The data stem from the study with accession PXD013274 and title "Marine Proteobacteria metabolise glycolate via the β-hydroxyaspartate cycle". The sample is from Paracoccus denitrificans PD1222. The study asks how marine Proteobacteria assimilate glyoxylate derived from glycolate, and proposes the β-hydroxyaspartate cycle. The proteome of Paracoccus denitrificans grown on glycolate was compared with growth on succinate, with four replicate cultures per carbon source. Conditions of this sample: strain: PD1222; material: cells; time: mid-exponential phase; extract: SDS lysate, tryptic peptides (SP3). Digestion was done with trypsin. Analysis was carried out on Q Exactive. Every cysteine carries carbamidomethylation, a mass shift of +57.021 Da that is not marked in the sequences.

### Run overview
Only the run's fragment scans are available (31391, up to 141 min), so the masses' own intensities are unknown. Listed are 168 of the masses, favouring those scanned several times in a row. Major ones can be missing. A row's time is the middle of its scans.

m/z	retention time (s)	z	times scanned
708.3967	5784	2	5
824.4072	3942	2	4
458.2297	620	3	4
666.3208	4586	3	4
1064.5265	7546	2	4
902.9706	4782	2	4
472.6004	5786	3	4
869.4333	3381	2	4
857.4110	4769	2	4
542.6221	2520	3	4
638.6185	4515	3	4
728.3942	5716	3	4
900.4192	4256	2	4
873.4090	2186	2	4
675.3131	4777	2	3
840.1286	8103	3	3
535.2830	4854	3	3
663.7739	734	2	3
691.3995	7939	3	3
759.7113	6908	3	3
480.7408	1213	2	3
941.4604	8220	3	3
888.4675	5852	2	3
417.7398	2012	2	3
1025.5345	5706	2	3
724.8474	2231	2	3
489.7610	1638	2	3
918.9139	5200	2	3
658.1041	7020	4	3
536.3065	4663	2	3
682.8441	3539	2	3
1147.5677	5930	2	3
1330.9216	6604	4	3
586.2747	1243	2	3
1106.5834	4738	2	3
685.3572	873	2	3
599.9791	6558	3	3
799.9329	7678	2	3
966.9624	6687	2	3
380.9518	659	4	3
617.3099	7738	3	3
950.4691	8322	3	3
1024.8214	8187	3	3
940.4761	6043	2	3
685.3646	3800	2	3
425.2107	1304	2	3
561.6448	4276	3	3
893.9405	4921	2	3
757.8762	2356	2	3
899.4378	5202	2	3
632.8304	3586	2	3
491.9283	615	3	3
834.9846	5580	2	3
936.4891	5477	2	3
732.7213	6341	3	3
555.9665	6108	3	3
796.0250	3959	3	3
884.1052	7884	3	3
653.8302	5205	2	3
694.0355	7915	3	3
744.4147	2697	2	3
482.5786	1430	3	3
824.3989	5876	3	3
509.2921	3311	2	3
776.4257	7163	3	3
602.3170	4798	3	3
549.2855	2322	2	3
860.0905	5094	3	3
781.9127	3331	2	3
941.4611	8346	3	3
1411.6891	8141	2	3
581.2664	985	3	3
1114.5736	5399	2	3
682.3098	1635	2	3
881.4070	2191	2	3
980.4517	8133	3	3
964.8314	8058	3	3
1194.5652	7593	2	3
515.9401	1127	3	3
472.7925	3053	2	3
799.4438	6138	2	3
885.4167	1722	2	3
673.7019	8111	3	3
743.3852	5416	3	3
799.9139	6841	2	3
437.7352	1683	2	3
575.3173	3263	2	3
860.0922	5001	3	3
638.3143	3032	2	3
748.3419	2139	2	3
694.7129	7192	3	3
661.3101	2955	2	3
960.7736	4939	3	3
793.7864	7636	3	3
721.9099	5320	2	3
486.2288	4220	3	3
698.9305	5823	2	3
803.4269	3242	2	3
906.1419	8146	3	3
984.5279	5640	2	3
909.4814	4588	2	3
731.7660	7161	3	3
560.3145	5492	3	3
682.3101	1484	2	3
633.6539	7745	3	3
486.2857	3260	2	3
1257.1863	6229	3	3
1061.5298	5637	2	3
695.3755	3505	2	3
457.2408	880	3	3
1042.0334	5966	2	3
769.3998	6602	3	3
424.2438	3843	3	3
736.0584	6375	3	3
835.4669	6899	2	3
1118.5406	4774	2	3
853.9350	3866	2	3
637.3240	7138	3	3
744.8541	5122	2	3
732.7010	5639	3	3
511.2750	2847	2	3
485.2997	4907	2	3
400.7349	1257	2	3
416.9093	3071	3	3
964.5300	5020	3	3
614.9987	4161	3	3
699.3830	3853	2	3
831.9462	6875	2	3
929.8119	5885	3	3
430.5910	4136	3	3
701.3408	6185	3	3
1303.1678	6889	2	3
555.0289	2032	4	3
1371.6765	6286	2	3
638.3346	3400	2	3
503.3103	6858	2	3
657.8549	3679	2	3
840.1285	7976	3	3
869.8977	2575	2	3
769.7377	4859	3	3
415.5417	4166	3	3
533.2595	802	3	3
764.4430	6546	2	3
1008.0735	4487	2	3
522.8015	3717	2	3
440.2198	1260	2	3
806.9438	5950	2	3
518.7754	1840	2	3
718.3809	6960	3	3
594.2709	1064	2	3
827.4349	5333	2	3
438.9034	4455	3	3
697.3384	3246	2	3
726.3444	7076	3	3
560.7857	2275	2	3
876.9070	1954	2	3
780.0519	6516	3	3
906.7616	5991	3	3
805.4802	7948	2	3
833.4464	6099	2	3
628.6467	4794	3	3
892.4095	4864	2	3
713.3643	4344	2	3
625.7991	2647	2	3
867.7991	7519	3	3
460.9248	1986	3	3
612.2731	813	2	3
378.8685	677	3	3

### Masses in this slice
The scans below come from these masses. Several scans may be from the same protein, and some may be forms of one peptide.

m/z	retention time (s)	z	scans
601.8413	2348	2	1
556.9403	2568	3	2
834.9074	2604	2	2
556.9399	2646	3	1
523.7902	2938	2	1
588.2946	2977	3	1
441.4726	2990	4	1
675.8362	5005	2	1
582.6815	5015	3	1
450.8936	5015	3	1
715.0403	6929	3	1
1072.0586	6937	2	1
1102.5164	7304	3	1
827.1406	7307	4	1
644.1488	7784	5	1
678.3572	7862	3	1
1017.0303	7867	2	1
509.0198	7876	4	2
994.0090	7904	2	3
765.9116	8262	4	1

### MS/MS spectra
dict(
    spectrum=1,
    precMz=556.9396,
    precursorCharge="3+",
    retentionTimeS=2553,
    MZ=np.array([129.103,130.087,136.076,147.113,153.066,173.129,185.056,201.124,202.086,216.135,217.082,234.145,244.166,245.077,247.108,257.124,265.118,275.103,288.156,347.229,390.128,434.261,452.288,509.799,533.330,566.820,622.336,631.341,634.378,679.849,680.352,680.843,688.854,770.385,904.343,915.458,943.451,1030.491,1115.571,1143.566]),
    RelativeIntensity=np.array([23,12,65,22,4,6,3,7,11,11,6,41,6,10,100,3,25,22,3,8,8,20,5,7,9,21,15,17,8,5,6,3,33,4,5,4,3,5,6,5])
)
Peak identities: y_1 at 147.11, y_2 at 234.15, y_3 at 347.23, y_4 at 434.26, y_5 at 533.33, y_6 at 634.38, y_8++ at 452.29, y_9++ at 509.80, y_10++ at 566.82, y_11++ at 631.34, y_12++ at 688.85, y_13++ at 770.39, y_1-H2O at 129.10, y_1-NH3 at 130.09, y_2-H2O at 216.14, y_11-H2O++ at 622.34, y_12-H2O++ at 679.85, b_2-H2O at 275.10, b_3-H2O at 390.13, b_7-H2O at 904.34, a_2 at 265.12, TV-CO internal at 173.13, TV internal at 201.12, DE-CO internal at 217.08, DE internal at 245.08, TVS internal at 288.16, imm. Y at 136.08, y_12-H2O++ isotope at 680.35
Top hit: EYDENDRLTVSLSK, probability 99%
Protein: Biotin carboxyl carrier protein of acetyl-CoA carboxylase (Pden_1272, A1B1I3)

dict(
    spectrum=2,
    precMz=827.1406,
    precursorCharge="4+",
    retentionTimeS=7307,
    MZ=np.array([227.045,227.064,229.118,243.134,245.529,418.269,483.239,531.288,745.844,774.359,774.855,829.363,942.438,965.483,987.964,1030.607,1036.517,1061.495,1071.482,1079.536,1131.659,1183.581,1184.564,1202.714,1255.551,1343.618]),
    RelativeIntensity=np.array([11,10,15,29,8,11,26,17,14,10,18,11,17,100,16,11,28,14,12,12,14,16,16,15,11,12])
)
Peak identities: y_5 at 531.29, y_9 at 965.48, y_9++ at 483.24, y_10 at 1036.52, y_11 at 1183.58, y_12 at 1343.62, y_13++ at 745.84, y_14++ at 774.36, y_18++ at 987.96, y_19++ at 1061.50, b_2 at 243.13, b_10 at 1071.48, b_11 at 1184.56, VE internal at 229.12, y_14++ isotope at 774.86
Top hit: LEPDSTAGWNLFVEAQGFCFAPEHAGLADR, probability 90%
Protein: Uncharacterized protein (Pden_2526, A1B519)

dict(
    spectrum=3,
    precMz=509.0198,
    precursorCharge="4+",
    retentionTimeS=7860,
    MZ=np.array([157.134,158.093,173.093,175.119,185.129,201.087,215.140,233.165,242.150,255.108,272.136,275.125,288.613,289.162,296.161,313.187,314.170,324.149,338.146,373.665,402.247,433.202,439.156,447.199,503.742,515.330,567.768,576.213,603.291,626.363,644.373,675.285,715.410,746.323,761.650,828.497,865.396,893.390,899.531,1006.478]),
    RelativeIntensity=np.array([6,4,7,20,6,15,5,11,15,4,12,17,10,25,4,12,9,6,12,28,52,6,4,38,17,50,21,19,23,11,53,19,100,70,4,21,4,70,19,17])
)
Peak identities: y_1 at 175.12, y_2 at 289.16, y_3 at 402.25, y_4 at 515.33, y_5 at 644.37, y_6 at 715.41, y_7 at 828.50, y_8 at 899.53, b_2 at 275.13, b_5 at 576.21, b_5++ at 288.61, b_6 at 675.29, b_6++ at 338.15, b_7 at 746.32, b_7++ at 373.67, b_8 at 893.39, b_8++ at 447.20, b_9 at 1006.48, b_9++ at 503.74, b_10++ at 567.77, b_11++ at 603.29, y_1-NH3 at 158.09, y_2-NH3 at 272.14, y_5-H2O at 626.36, a_8 at 865.40, AL-CO internal at 157.13, AE-CO internal at 173.09, AL internal at 185.13, AE internal at 201.09, IQ internal at 242.15, LAE-H2O internal at 296.16, IQA internal at 313.19, LAE internal at 314.17, HEGD internal at 439.16
Top hit: HHEGDVAFIQALAELLNR, probability 99%
Protein: Biotin carboxyl carrier protein of acetyl-CoA carboxylase (Pden_1272, A1B1I3)

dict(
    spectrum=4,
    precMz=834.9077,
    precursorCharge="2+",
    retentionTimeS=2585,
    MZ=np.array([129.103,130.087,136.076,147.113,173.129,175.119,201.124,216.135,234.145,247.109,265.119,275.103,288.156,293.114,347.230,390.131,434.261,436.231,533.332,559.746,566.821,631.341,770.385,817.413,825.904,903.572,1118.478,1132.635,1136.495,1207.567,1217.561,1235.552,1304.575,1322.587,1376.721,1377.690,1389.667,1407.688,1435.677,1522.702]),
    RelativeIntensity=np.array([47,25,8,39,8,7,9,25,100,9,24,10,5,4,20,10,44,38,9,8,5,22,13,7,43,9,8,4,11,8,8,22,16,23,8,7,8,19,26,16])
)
Same neutral mass as scan 1, at another charge. The peaks in common include scan 1's y_1, y_2, y_3, y_4, y_5, y_10++, y_11++ and y_13++.
Peak identities: y_1 at 147.11, y_2 at 234.15, y_3 at 347.23, y_4 at 434.26, y_5 at 533.33, y_8 at 903.57, y_10 at 1132.64, y_10++ at 566.82, y_11++ at 631.34, y_13++ at 770.39, b_2 at 293.11, b_9 at 1136.50, b_10 at 1235.55, b_11 at 1322.59, b_12 at 1435.68, b_13 at 1522.70, y_1-H2O at 129.10, y_1-NH3 at 130.09, y_2-H2O at 216.14, b_2-H2O at 275.10, b_3-H2O at 390.13, b_9-H2O at 1118.48, b_9-H2O++ at 559.75, b_11-H2O at 1304.58, a_2 at 265.12, a_10 at 1207.57, precursor-H2O++ at 825.90, TV-CO internal at 173.13, TV internal at 201.12, TVS internal at 288.16, imm. Y at 136.08
Top hit: EYDENDRLTVSLSK, probability 99%
Protein: Biotin carboxyl carrier protein of acetyl-CoA carboxylase (Pden_1272, A1B1I3)

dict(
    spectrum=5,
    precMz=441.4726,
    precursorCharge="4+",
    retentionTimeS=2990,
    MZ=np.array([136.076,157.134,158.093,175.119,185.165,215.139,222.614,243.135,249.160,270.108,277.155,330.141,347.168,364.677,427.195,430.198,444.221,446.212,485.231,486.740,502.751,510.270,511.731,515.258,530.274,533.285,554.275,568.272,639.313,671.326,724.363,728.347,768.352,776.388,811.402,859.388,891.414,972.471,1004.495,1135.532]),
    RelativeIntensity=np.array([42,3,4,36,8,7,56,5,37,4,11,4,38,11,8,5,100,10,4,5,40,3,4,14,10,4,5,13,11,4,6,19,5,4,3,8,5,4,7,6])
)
Peak identities: y_1 at 175.12, y_3 at 347.17, y_4 at 444.22, y_4++ at 222.61, y_5 at 515.26, b_2 at 277.16, b_7 at 776.39, b_9 at 1004.50, b_9++ at 502.75, b_10 at 1135.53, b_10++ at 568.27, y_1-NH3 at 158.09, y_3-NH3 at 330.14, y_4-NH3 at 427.20, a_2 at 249.16, PGD internal at 270.11, PAHHLD internal at 671.33, imm. Y at 136.08
Top hit: LYGPAHHLDMLAPGDR, probability 99%
Protein: Uncharacterized protein (Pden_2526, A1B519)

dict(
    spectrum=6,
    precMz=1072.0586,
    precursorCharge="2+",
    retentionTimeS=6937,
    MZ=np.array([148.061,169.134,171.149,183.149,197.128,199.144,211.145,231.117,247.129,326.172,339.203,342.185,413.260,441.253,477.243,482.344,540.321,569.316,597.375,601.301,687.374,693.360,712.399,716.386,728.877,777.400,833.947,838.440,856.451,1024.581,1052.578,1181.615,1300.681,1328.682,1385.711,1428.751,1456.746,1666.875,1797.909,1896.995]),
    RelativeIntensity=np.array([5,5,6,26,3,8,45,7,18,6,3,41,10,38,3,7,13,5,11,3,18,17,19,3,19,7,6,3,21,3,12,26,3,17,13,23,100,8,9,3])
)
Peak identities: y_1 at 148.06, y_2 at 247.13, y_4 at 477.24, y_6 at 687.37, b_4 at 482.34, b_5 at 597.38, b_6 at 712.40, b_8 at 856.45, b_10 at 1052.58, b_11 at 1181.62, b_12 at 1328.68, b_13 at 1385.71, b_13++ at 693.36, b_14 at 1456.75, b_14++ at 728.88, b_15++ at 777.40, b_16 at 1666.88, b_16++ at 833.95, b_17 at 1797.91, b_18 at 1897.00, b_8-H2O at 838.44, a_10 at 1024.58, a_14 at 1428.75, PV-CO internal at 169.13, VV-CO internal at 171.15, PL-CO internal at 183.15, PV internal at 197.13, VV internal at 199.14, PL internal at 211.15, MV internal at 231.12, PVE internal at 326.17, GAPL internal at 339.20, PLM internal at 342.19, PLMV internal at 441.25, PLMVV internal at 540.32, PVEFGA internal at 601.30
Top hit: RILVDDGSPVEFGAPLMVVE, probability 99%
Protein: Biotin carboxyl carrier protein of acetyl-CoA carboxylase (Pden_1272, A1B1I3)

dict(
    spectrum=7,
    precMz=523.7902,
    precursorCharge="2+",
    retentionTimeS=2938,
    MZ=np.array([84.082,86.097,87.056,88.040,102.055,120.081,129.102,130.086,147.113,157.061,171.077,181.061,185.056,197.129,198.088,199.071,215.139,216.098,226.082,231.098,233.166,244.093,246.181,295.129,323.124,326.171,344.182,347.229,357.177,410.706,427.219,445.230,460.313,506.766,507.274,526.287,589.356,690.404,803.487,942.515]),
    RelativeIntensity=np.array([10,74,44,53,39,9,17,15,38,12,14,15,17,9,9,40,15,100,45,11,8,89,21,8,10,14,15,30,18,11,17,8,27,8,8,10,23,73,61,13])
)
Peak identities: y_1 at 147.11, y_2 at 246.18, y_3 at 347.23, y_4 at 460.31, y_5 at 589.36, y_6 at 690.40, y_7 at 803.49, b_2 at 244.09, b_3 at 357.18, y_1-H2O at 129.10, y_1-NH3 at 130.09, b_2-H2O at 226.08, a_1 at 87.06, a_2 at 216.10, LT-H2O internal at 197.13, LT internal at 215.14, TE internal at 231.10, ELT-H2O internal at 326.17, ELT internal at 344.18, TELT internal at 445.23, imm. K-NH3 at 84.08, imm. L/I at 86.10, imm. E at 102.06
Top hit: NELTELTVK, probability 99%
Protein: Biotin carboxyl carrier protein of acetyl-CoA carboxylase (Pden_1272, A1B1I3)

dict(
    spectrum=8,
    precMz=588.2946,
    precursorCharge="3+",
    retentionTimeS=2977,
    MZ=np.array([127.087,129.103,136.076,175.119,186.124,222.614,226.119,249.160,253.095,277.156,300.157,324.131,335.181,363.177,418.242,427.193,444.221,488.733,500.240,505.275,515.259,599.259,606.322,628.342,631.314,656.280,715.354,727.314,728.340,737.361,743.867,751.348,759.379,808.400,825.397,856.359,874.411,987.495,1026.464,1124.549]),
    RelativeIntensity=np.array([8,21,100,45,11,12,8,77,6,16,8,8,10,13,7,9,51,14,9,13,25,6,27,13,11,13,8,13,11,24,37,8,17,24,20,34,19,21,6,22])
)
Same neutral mass as scan 5, at another charge and at about the same time. Shared peaks include scan 5's b_2, y_1, y_4, y_4++ and y_5.
Peak identities: y_1 at 175.12, y_4 at 444.22, y_4++ at 222.61, y_5 at 515.26, y_6 at 628.34, y_7 at 759.38, y_8 at 874.41, y_9 at 987.50, y_10 at 1124.55, y_11++ at 631.31, y_13++ at 715.35, y_14++ at 743.87, y_15++ at 825.40, b_2 at 277.16, y_4-NH3 at 427.19, a_2 at 249.16, GPA internal at 226.12, GPAH internal at 363.18, imm. Y at 136.08
Top hit: LYGPAHHLDMLAPGDR, probability 99%
Protein: Uncharacterized protein (Pden_2526, A1B519)
Likely co-fragmented peptide: DHAAGFGAEVAMTSTAAR, 3+, precursor 588.28. Ions: b_2 at 253.10, b_3 at 324.13, y_4 at 418.24, y_5 at 505.28, b_6 at 599.26, y_6 at 606.32, b_7 at 656.28, b_8 at 727.31, y_7 at 737.36, y_8 at 808.40, b_9 at 856.36, b_11 at 1026.46

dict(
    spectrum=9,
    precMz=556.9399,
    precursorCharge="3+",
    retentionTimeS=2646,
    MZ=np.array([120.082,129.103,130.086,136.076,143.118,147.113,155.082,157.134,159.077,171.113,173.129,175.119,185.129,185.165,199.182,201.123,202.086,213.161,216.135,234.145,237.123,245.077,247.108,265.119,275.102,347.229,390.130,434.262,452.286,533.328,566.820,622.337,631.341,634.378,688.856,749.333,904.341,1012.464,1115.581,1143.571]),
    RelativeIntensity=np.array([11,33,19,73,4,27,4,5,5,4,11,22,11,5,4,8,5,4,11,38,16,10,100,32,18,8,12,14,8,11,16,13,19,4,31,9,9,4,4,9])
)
Same precursor as scan 1, but 2 min later. Recurring here: that scan's y_3, y_4, y_5, y_6, y_8++, y_10++, y_11++ and y_12++.
Peak identities: y_1 at 147.11, y_2 at 234.15, y_3 at 347.23, y_4 at 434.26, y_5 at 533.33, y_6 at 634.38, y_8++ at 452.29, y_10++ at 566.82, y_11++ at 631.34, y_12++ at 688.86, y_1-H2O at 129.10, y_1-NH3 at 130.09, y_2-H2O at 216.14, y_11-H2O++ at 622.34, b_2-H2O at 275.10, b_3-H2O at 390.13, b_7-H2O at 904.34, a_2 at 265.12, TV-CO internal at 173.13, TV internal at 201.12, DE internal at 245.08, imm. Y at 136.08
Top hit: EYDENDRLTVSLSK, probability 99%
Protein: Biotin carboxyl carrier protein of acetyl-CoA carboxylase (Pden_1272, A1B1I3)

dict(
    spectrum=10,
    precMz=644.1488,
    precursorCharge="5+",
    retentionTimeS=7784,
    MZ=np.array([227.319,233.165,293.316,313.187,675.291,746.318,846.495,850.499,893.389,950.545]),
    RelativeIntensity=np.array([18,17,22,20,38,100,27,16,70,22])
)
Compared with scan 3, this peptide measures about 1183.66 Da heavier. The peaks in common include that scan's b_6, b_7 and b_8.
Peak identities: y_7 at 846.50, b_6 at 675.29, b_7 at 746.32, b_8 at 893.39, IQA internal at 313.19
Top hit: HHEGDVAFIQALAELLNRNELTELTVKR, probability 60%
Protein: Biotin carboxyl carrier protein of acetyl-CoA carboxylase (Pden_1272, A1B1I3), if the peptide is right

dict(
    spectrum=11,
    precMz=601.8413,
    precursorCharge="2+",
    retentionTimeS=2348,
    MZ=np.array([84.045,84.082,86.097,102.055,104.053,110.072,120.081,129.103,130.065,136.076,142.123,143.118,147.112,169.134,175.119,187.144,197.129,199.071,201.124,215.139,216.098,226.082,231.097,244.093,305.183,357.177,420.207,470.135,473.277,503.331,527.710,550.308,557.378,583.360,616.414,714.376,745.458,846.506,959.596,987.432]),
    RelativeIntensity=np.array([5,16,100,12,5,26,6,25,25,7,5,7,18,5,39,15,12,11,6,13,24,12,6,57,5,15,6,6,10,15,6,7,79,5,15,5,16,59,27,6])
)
Compared with scan 7, this peptide measures about 156.10 Da heavier. Recurring here: that scan's b_2 and b_3. Moved by the same mass: that scan's y_3 to 503.33 (y_4 here), y_4 to 616.41 (y_5 here), y_5 to 745.46 (y_6 here), y_6 to 846.51 (y_7 here), y_7 to 959.60 (y_8 here).
Peak identities: y_1 at 175.12, y_4 at 503.33, y_5 at 616.41, y_6 at 745.46, y_7 at 846.51, y_8 at 959.60, b_2 at 244.09, b_3 at 357.18, b_2-H2O at 226.08, a_2 at 216.10, LT-CO internal at 187.14, LT-H2O internal at 197.13, TV internal at 201.12, LT internal at 215.14, TE internal at 231.10, imm. E-H2O at 84.05, imm. K-NH3 at 84.08, imm. L/I at 86.10, imm. E at 102.06
Top hit: NELTELTVKR, probability 99%
Protein: Biotin carboxyl carrier protein of acetyl-CoA carboxylase (Pden_1272, A1B1I3)

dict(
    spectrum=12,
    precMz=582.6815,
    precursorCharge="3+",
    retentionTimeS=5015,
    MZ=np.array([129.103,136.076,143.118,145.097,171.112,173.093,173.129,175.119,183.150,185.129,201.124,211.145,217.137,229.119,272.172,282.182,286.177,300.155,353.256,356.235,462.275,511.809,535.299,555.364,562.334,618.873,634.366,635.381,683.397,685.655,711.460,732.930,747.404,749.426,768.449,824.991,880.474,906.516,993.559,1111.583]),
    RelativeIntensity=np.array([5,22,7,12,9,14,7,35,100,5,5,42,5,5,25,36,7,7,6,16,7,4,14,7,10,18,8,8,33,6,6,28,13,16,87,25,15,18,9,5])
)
Peak identities: y_1 at 175.12, y_5 at 555.36, y_6 at 711.46, y_6++ at 356.24, y_8++ at 462.28, y_9++ at 511.81, y_10++ at 562.33, y_11++ at 618.87, y_12++ at 683.40, y_13++ at 732.93, y_14++ at 768.45, y_15++ at 824.99, b_2 at 211.15, b_3 at 282.18, y_8-NH3 at 906.52, a_2 at 183.15, AV-CO internal at 143.12, AV internal at 171.11, TV-CO internal at 173.13, LA internal at 185.13, TV internal at 201.12, VE internal at 229.12, AVE internal at 300.16
Top hit: PLAVELTVPDRPIGIR, probability 99%
Protein: Uncharacterized protein (Pden_2526, A1B519)

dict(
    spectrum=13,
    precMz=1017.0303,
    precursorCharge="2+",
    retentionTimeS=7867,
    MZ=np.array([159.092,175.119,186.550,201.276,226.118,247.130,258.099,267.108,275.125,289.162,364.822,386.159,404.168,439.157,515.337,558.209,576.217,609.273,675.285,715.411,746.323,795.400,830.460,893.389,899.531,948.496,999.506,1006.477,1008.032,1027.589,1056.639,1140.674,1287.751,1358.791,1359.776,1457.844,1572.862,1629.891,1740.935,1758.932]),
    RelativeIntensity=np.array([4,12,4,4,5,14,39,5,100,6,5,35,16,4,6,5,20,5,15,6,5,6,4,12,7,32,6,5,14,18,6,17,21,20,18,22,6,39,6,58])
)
The same neutral mass as scan 3, at another charge and at about the same time. Recurring here: that scan's b_6, b_7, b_8, b_9, y_1, y_2, y_6 and y_8.
Peak identities: y_1 at 175.12, y_2 at 289.16, y_6 at 715.41, y_8 at 899.53, y_9 at 1027.59, y_10 at 1140.67, y_11 at 1287.75, y_12 at 1358.79, y_13 at 1457.84, y_14 at 1572.86, y_15 at 1629.89, y_16 at 1758.93, y_17++ at 948.50, b_2 at 275.13, b_3 at 404.17, b_5 at 576.22, b_6 at 675.29, b_7 at 746.32, b_8 at 893.39, b_9 at 1006.48, y_16-H2O at 1740.94, b_3-H2O at 386.16, b_5-H2O at 558.21, a_2 at 247.13, precursor-H2O++ at 1008.03, HE internal at 267.11, HEGD internal at 439.16
Top hit: HHEGDVAFIQALAELLNR, probability 99%
Protein: Biotin carboxyl carrier protein of acetyl-CoA carboxylase (Pden_1272, A1B1I3)

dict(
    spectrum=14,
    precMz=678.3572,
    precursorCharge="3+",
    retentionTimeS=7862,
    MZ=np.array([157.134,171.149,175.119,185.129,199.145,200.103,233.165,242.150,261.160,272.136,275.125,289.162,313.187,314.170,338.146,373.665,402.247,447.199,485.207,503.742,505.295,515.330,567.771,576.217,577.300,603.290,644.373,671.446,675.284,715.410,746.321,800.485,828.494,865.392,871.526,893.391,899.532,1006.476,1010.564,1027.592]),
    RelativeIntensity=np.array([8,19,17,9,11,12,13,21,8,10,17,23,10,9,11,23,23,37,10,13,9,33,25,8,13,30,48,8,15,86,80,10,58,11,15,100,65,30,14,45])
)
The same neutral mass as scan 3, at another charge and at about the same time. Shared peaks include that scan's y_1, y_2, y_3, y_4, y_5, y_6, y_7 and y_8.
Peak identities: y_1 at 175.12, y_2 at 289.16, y_3 at 402.25, y_4 at 515.33, y_5 at 644.37, y_6 at 715.41, y_7 at 828.49, y_8 at 899.53, y_9 at 1027.59, b_2 at 275.13, b_5 at 576.22, b_6 at 675.28, b_6++ at 338.15, b_7 at 746.32, b_7++ at 373.67, b_8 at 893.39, b_8++ at 447.20, b_9 at 1006.48, b_9++ at 503.74, b_10++ at 567.77, b_11++ at 603.29, y_2-NH3 at 272.14, y_9-NH3 at 1010.56, y_9-H2O++ at 505.30, a_8 at 865.39, AL-CO internal at 157.13, AL internal at 185.13, QA internal at 200.10, FI-CO internal at 233.17, IQ internal at 242.15, FI internal at 261.16, IQA internal at 313.19, LAE internal at 314.17
Top hit: HHEGDVAFIQALAELLNR, probability 99%
Protein: Biotin carboxyl carrier protein of acetyl-CoA carboxylase (Pden_1272, A1B1I3)

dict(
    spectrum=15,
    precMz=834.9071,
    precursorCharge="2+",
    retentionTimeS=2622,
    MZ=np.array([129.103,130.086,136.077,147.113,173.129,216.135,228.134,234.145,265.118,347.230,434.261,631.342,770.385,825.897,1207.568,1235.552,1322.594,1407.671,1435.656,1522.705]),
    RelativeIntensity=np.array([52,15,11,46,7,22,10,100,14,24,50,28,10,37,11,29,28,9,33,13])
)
Same precursor as scan 4. The peaks in common include that scan's b_12, b_13, y_1, y_2, y_3, y_4, y_11++ and y_13++.
Peak identities: y_1 at 147.11, y_2 at 234.15, y_3 at 347.23, y_4 at 434.26, y_11++ at 631.34, y_13++ at 770.39, b_10 at 1235.55, b_11 at 1322.59, b_12 at 1435.66, b_13 at 1522.71, y_1-H2O at 129.10, y_1-NH3 at 130.09, y_2-H2O at 216.14, a_2 at 265.12, a_10 at 1207.57, a_12 at 1407.67, precursor-H2O++ at 825.90, imm. Y at 136.08
Top hit: EYDENDRLTVSLSK, probability 90%
Protein: Biotin carboxyl carrier protein of acetyl-CoA carboxylase (Pden_1272, A1B1I3)

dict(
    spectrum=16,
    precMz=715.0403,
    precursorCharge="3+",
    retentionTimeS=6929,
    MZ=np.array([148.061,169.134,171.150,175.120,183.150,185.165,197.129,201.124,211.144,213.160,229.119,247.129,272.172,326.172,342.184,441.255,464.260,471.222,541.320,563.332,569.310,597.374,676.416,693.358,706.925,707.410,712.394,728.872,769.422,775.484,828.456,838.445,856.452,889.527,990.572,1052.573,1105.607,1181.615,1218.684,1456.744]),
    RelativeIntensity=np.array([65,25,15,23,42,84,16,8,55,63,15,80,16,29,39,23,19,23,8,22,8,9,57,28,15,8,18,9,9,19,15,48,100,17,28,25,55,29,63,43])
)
The same neutral mass as scan 6, in a different charge state and at about the same time. Shared peaks include that scan's b_8, b_10, b_11, b_13++, b_14, b_14++, y_1 and y_2.
Peak identities: y_1 at 148.06, y_2 at 247.13, b_5 at 597.37, b_6 at 712.39, b_7 at 769.42, b_8 at 856.45, b_10 at 1052.57, b_11 at 1181.62, b_13++ at 693.36, b_14 at 1456.74, b_14++ at 728.87, y_2-H2O at 229.12, b_8-H2O at 838.45, a_8 at 828.46, PVE internal at 326.17, PLM internal at 342.18, PLMV internal at 441.26
Top hit: RILVDDGSPVEFGAPLMVVE, probability 99%
Protein: Biotin carboxyl carrier protein of acetyl-CoA carboxylase (Pden_1272, A1B1I3)
Likely co-fragmented peptide: LVLDTNVIVAAFR, 2+, precursor 715.92. Ions: y_1 at 175.12, b_2 at 213.16, y_4 at 464.26, y_5 at 563.33, y_6 at 676.42, y_7 at 775.48, y_8 at 889.53, y_9 at 990.57, y_10 at 1105.61, y_11 at 1218.68

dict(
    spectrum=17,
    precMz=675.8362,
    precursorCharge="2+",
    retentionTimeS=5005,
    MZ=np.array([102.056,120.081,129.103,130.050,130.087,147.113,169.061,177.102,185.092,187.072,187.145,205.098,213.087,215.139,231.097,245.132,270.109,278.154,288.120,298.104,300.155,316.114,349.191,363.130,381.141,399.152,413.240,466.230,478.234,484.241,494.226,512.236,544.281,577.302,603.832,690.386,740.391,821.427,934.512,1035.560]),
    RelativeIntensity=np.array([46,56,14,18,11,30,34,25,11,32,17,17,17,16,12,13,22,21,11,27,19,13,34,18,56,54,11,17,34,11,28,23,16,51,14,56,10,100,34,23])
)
Peak identities: y_1 at 147.11, y_2 at 278.15, y_3 at 349.19, y_4 at 478.23, y_5 at 577.30, y_6 at 690.39, y_7 at 821.43, y_8 at 934.51, y_9 at 1035.56, b_2 at 187.07, b_3 at 316.11, y_1-H2O at 129.10, y_1-NH3 at 130.09, b_2-H2O at 169.06, b_3-H2O at 298.10, b_4-H2O at 399.15, b_5-H2O at 512.24, a_1 at 102.06, a_3 at 288.12, TL-CO internal at 187.15, ET-H2O internal at 213.09, TL internal at 215.14, ET internal at 231.10, LM internal at 245.13, VEA internal at 300.16, IVEA internal at 413.24
Top hit: EGETLMIVEAMK, probability 99%
Protein: Biotin carboxyl carrier protein of acetyl-CoA carboxylase (Pden_1272, A1B1I3)

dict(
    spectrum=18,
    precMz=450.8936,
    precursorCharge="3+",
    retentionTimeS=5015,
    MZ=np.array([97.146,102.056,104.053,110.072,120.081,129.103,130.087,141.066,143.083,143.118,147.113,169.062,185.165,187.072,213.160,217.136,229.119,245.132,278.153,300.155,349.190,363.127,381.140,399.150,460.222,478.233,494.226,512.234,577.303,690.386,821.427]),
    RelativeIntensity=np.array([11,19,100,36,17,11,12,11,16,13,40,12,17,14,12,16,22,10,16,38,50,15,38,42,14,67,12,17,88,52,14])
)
Same neutral mass as scan 17, at another charge and at about the same time. The peaks in common include scan 17's b_2, y_1, y_2, y_3, y_4, y_5, y_6 and y_7.
Peak identities: y_1 at 147.11, y_2 at 278.15, y_3 at 349.19, y_4 at 478.23, y_5 at 577.30, y_6 at 690.39, y_7 at 821.43, b_2 at 187.07, y_1-H2O at 129.10, y_1-NH3 at 130.09, y_4-H2O at 460.22, b_2-H2O at 169.06, b_4-H2O at 399.15, b_5-H2O at 512.23, a_1 at 102.06, IV-CO internal at 185.17, IV internal at 213.16, LM-CO internal at 217.14, VE internal at 229.12, LM internal at 245.13, VEA internal at 300.16, imm. M at 104.05
Top hit: EGETLMIVEAMK, probability 99%
Protein: Biotin carboxyl carrier protein of acetyl-CoA carboxylase (Pden_1272, A1B1I3)

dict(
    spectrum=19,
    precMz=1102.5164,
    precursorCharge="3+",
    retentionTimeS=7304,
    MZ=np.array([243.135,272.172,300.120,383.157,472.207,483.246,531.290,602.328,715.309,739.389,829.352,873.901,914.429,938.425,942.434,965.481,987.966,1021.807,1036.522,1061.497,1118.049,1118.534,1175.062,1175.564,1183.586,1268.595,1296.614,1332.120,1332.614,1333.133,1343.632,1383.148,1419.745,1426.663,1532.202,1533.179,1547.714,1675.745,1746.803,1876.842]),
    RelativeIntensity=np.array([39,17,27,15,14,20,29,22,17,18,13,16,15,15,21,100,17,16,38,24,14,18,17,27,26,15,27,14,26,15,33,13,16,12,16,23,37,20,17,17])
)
Same neutral mass as scan 2, in a different charge state and at about the same time. Recurring here: scan 2's y_5, y_9, y_9++, y_10, y_11, y_12, y_18++ and y_19++.
Peak identities: y_5 at 531.29, y_6 at 602.33, y_7 at 739.39, y_9 at 965.48, y_9++ at 483.25, y_10 at 1036.52, y_11 at 1183.59, y_12 at 1343.63, y_14 at 1547.71, y_15 at 1675.75, y_16 at 1746.80, y_16++ at 873.90, y_17++ at 938.43, y_18++ at 987.97, y_19++ at 1061.50, y_20++ at 1118.05, y_21++ at 1175.06, y_23++ at 1296.61, y_24++ at 1332.12, y_28++ at 1532.20, y_28+++ at 1021.81, b_2 at 243.14, PDS internal at 300.12, PDSTA internal at 472.21, y_21++ isotope at 1175.56, y_24++ isotope at 1332.61
Top hit: LEPDSTAGWNLFVEAQGFCFAPEHAGLADR, probability 99%
Protein: Uncharacterized protein (Pden_2526, A1B519)

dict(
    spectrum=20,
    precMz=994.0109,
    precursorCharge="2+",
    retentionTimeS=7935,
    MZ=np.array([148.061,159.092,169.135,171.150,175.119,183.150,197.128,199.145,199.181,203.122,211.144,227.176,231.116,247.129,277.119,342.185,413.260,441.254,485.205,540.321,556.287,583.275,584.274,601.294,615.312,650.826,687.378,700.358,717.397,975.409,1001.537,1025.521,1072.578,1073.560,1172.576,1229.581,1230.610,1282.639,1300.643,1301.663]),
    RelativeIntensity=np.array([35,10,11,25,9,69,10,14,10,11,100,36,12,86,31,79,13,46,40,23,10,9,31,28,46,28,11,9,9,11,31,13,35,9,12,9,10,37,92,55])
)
Compared with scan 16, the neutral mass is about 156.09 Da lighter. Recurring here: scan 16's y_1 and y_2. Shifted by that mass: scan 16's b_8 to 700.36 (b_7 here), b_11 to 1025.52 (b_10 here), b_14 to 1300.64 (b_13 here).
Peak identities: y_1 at 148.06, y_2 at 247.13, y_6 at 687.38, b_2 at 227.18, b_5 at 556.29, b_7 at 700.36, b_10 at 1025.52, b_11 at 1172.58, b_12 at 1229.58, b_13 at 1300.64, b_13-H2O at 1282.64, a_2 at 199.18, PLM internal at 342.19, PLMV internal at 441.25, PLMVV internal at 540.32
Top hit: ILVDDGSPVEFGAPLMVVE, probability 99%
Protein: Biotin carboxyl carrier protein of acetyl-CoA carboxylase (Pden_1272, A1B1I3)

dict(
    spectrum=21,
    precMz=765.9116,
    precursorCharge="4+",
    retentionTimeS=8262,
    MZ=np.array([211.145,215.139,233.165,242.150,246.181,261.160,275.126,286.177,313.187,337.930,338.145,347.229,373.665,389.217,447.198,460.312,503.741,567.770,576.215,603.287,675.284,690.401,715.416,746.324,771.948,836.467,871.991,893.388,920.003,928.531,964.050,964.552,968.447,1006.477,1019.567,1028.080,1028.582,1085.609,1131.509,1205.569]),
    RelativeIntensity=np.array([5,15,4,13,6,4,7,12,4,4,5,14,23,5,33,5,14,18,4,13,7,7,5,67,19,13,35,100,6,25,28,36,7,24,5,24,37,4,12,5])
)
Relative to scan 3, this peptide measures about 1027.57 Da heavier. Shared peaks include that scan's b_7, b_7++, b_8, b_8++, b_9, b_9++, b_10++ and b_11++.
Peak identities: y_2 at 246.18, y_3 at 347.23, y_4 at 460.31, y_6 at 690.40, y_13++ at 771.95, y_14++ at 836.47, y_15++ at 871.99, y_16++ at 928.53, y_17++ at 964.05, y_18++ at 1028.08, b_2 at 275.13, b_5 at 576.22, b_6 at 675.28, b_6++ at 338.15, b_7 at 746.32, b_7++ at 373.67, b_8 at 893.39, b_8++ at 447.20, b_9 at 1006.48, b_9++ at 503.74, b_10++ at 567.77, b_11 at 1205.57, b_11++ at 603.29, y_5-H2O++ at 286.18, y_16-NH3++ at 920.00, y_18-NH3++ at 1019.57, LT internal at 215.14, FI-CO internal at 233.17, IQ internal at 242.15, FI internal at 261.16, IQA internal at 313.19, FIQ internal at 389.22, y_17++ isotope at 964.55, y_18++ isotope at 1028.58
Top hit: HHEGDVAFIQALAELLNRNELTELTVK, probability 99%
Protein: Biotin carboxyl carrier protein of acetyl-CoA carboxylase (Pden_1272, A1B1I3)

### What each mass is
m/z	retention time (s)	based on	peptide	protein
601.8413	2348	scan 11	NELTELTVKR	Biotin carboxyl carrier protein of acetyl-CoA carboxylase (A1B1I3)
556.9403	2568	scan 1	EYDENDRLTVSLSK	Biotin carboxyl carrier protein of acetyl-CoA carboxylase (A1B1I3)
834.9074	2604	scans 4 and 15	EYDENDRLTVSLSK	Biotin carboxyl carrier protein of acetyl-CoA carboxylase (A1B1I3)
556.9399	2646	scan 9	EYDENDRLTVSLSK	Biotin carboxyl carrier protein of acetyl-CoA carboxylase (A1B1I3)
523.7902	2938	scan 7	NELTELTVK	Biotin carboxyl carrier protein of acetyl-CoA carboxylase (A1B1I3)
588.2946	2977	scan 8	LYGPAHHLDMLAPGDR	Uncharacterized protein (A1B519)
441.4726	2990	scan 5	LYGPAHHLDMLAPGDR	Uncharacterized protein (A1B519)
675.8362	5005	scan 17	EGETLMIVEAMK	Biotin carboxyl carrier protein of acetyl-CoA carboxylase (A1B1I3)
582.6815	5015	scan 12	PLAVELTVPDRPIGIR	Uncharacterized protein (A1B519)
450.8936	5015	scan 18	EGETLMIVEAMK	Biotin carboxyl carrier protein of acetyl-CoA carboxylase (A1B1I3)
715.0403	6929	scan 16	RILVDDGSPVEFGAPLMVVE	Biotin carboxyl carrier protein of acetyl-CoA carboxylase (A1B1I3)
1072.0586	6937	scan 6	RILVDDGSPVEFGAPLMVVE	Biotin carboxyl carrier protein of acetyl-CoA carboxylase (A1B1I3)
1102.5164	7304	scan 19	LEPDSTAGWNLFVEAQGFCFAPEHAGLADR	Uncharacterized protein (A1B519)
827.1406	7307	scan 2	LEPDSTAGWNLFVEAQGFCFAPEHAGLADR	Uncharacterized protein (A1B519)
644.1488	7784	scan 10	HHEGDVAFIQALAELLNRNELTELTVKR (uncertain)	Biotin carboxyl carrier protein of acetyl-CoA carboxylase (A1B1I3), if the peptide is right
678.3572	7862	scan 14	HHEGDVAFIQALAELLNR	Biotin carboxyl carrier protein of acetyl-CoA carboxylase (A1B1I3)
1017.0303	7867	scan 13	HHEGDVAFIQALAELLNR	Biotin carboxyl carrier protein of acetyl-CoA carboxylase (A1B1I3)
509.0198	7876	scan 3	HHEGDVAFIQALAELLNR	Biotin carboxyl carrier protein of acetyl-CoA carboxylase (A1B1I3)
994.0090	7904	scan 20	ILVDDGSPVEFGAPLMVVE	Biotin carboxyl carrier protein of acetyl-CoA carboxylase (A1B1I3)
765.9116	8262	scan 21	HHEGDVAFIQALAELLNRNELTELTVK	Biotin carboxyl carrier protein of acetyl-CoA carboxylase (A1B1I3)

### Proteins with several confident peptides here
- Scans 1, 3, 4, 6, 7, 9, 11, 13, 14, 15, 16, 17, 18, 20 and 21: 8 peptides of Biotin carboxyl carrier protein of acetyl-CoA carboxylase (Pden_1272, A1B1I3). These scans cover residues 14-55, 128-139 and 154-173 of its 173 residues. Scan 10 may belong here too.
- Scans 2, 5, 8, 12 and 19: 3 peptides of Uncharacterized protein (Pden_2526, A1B519). These scans cover residues 66-95, 113-128 and 147-162 of its 177 residues.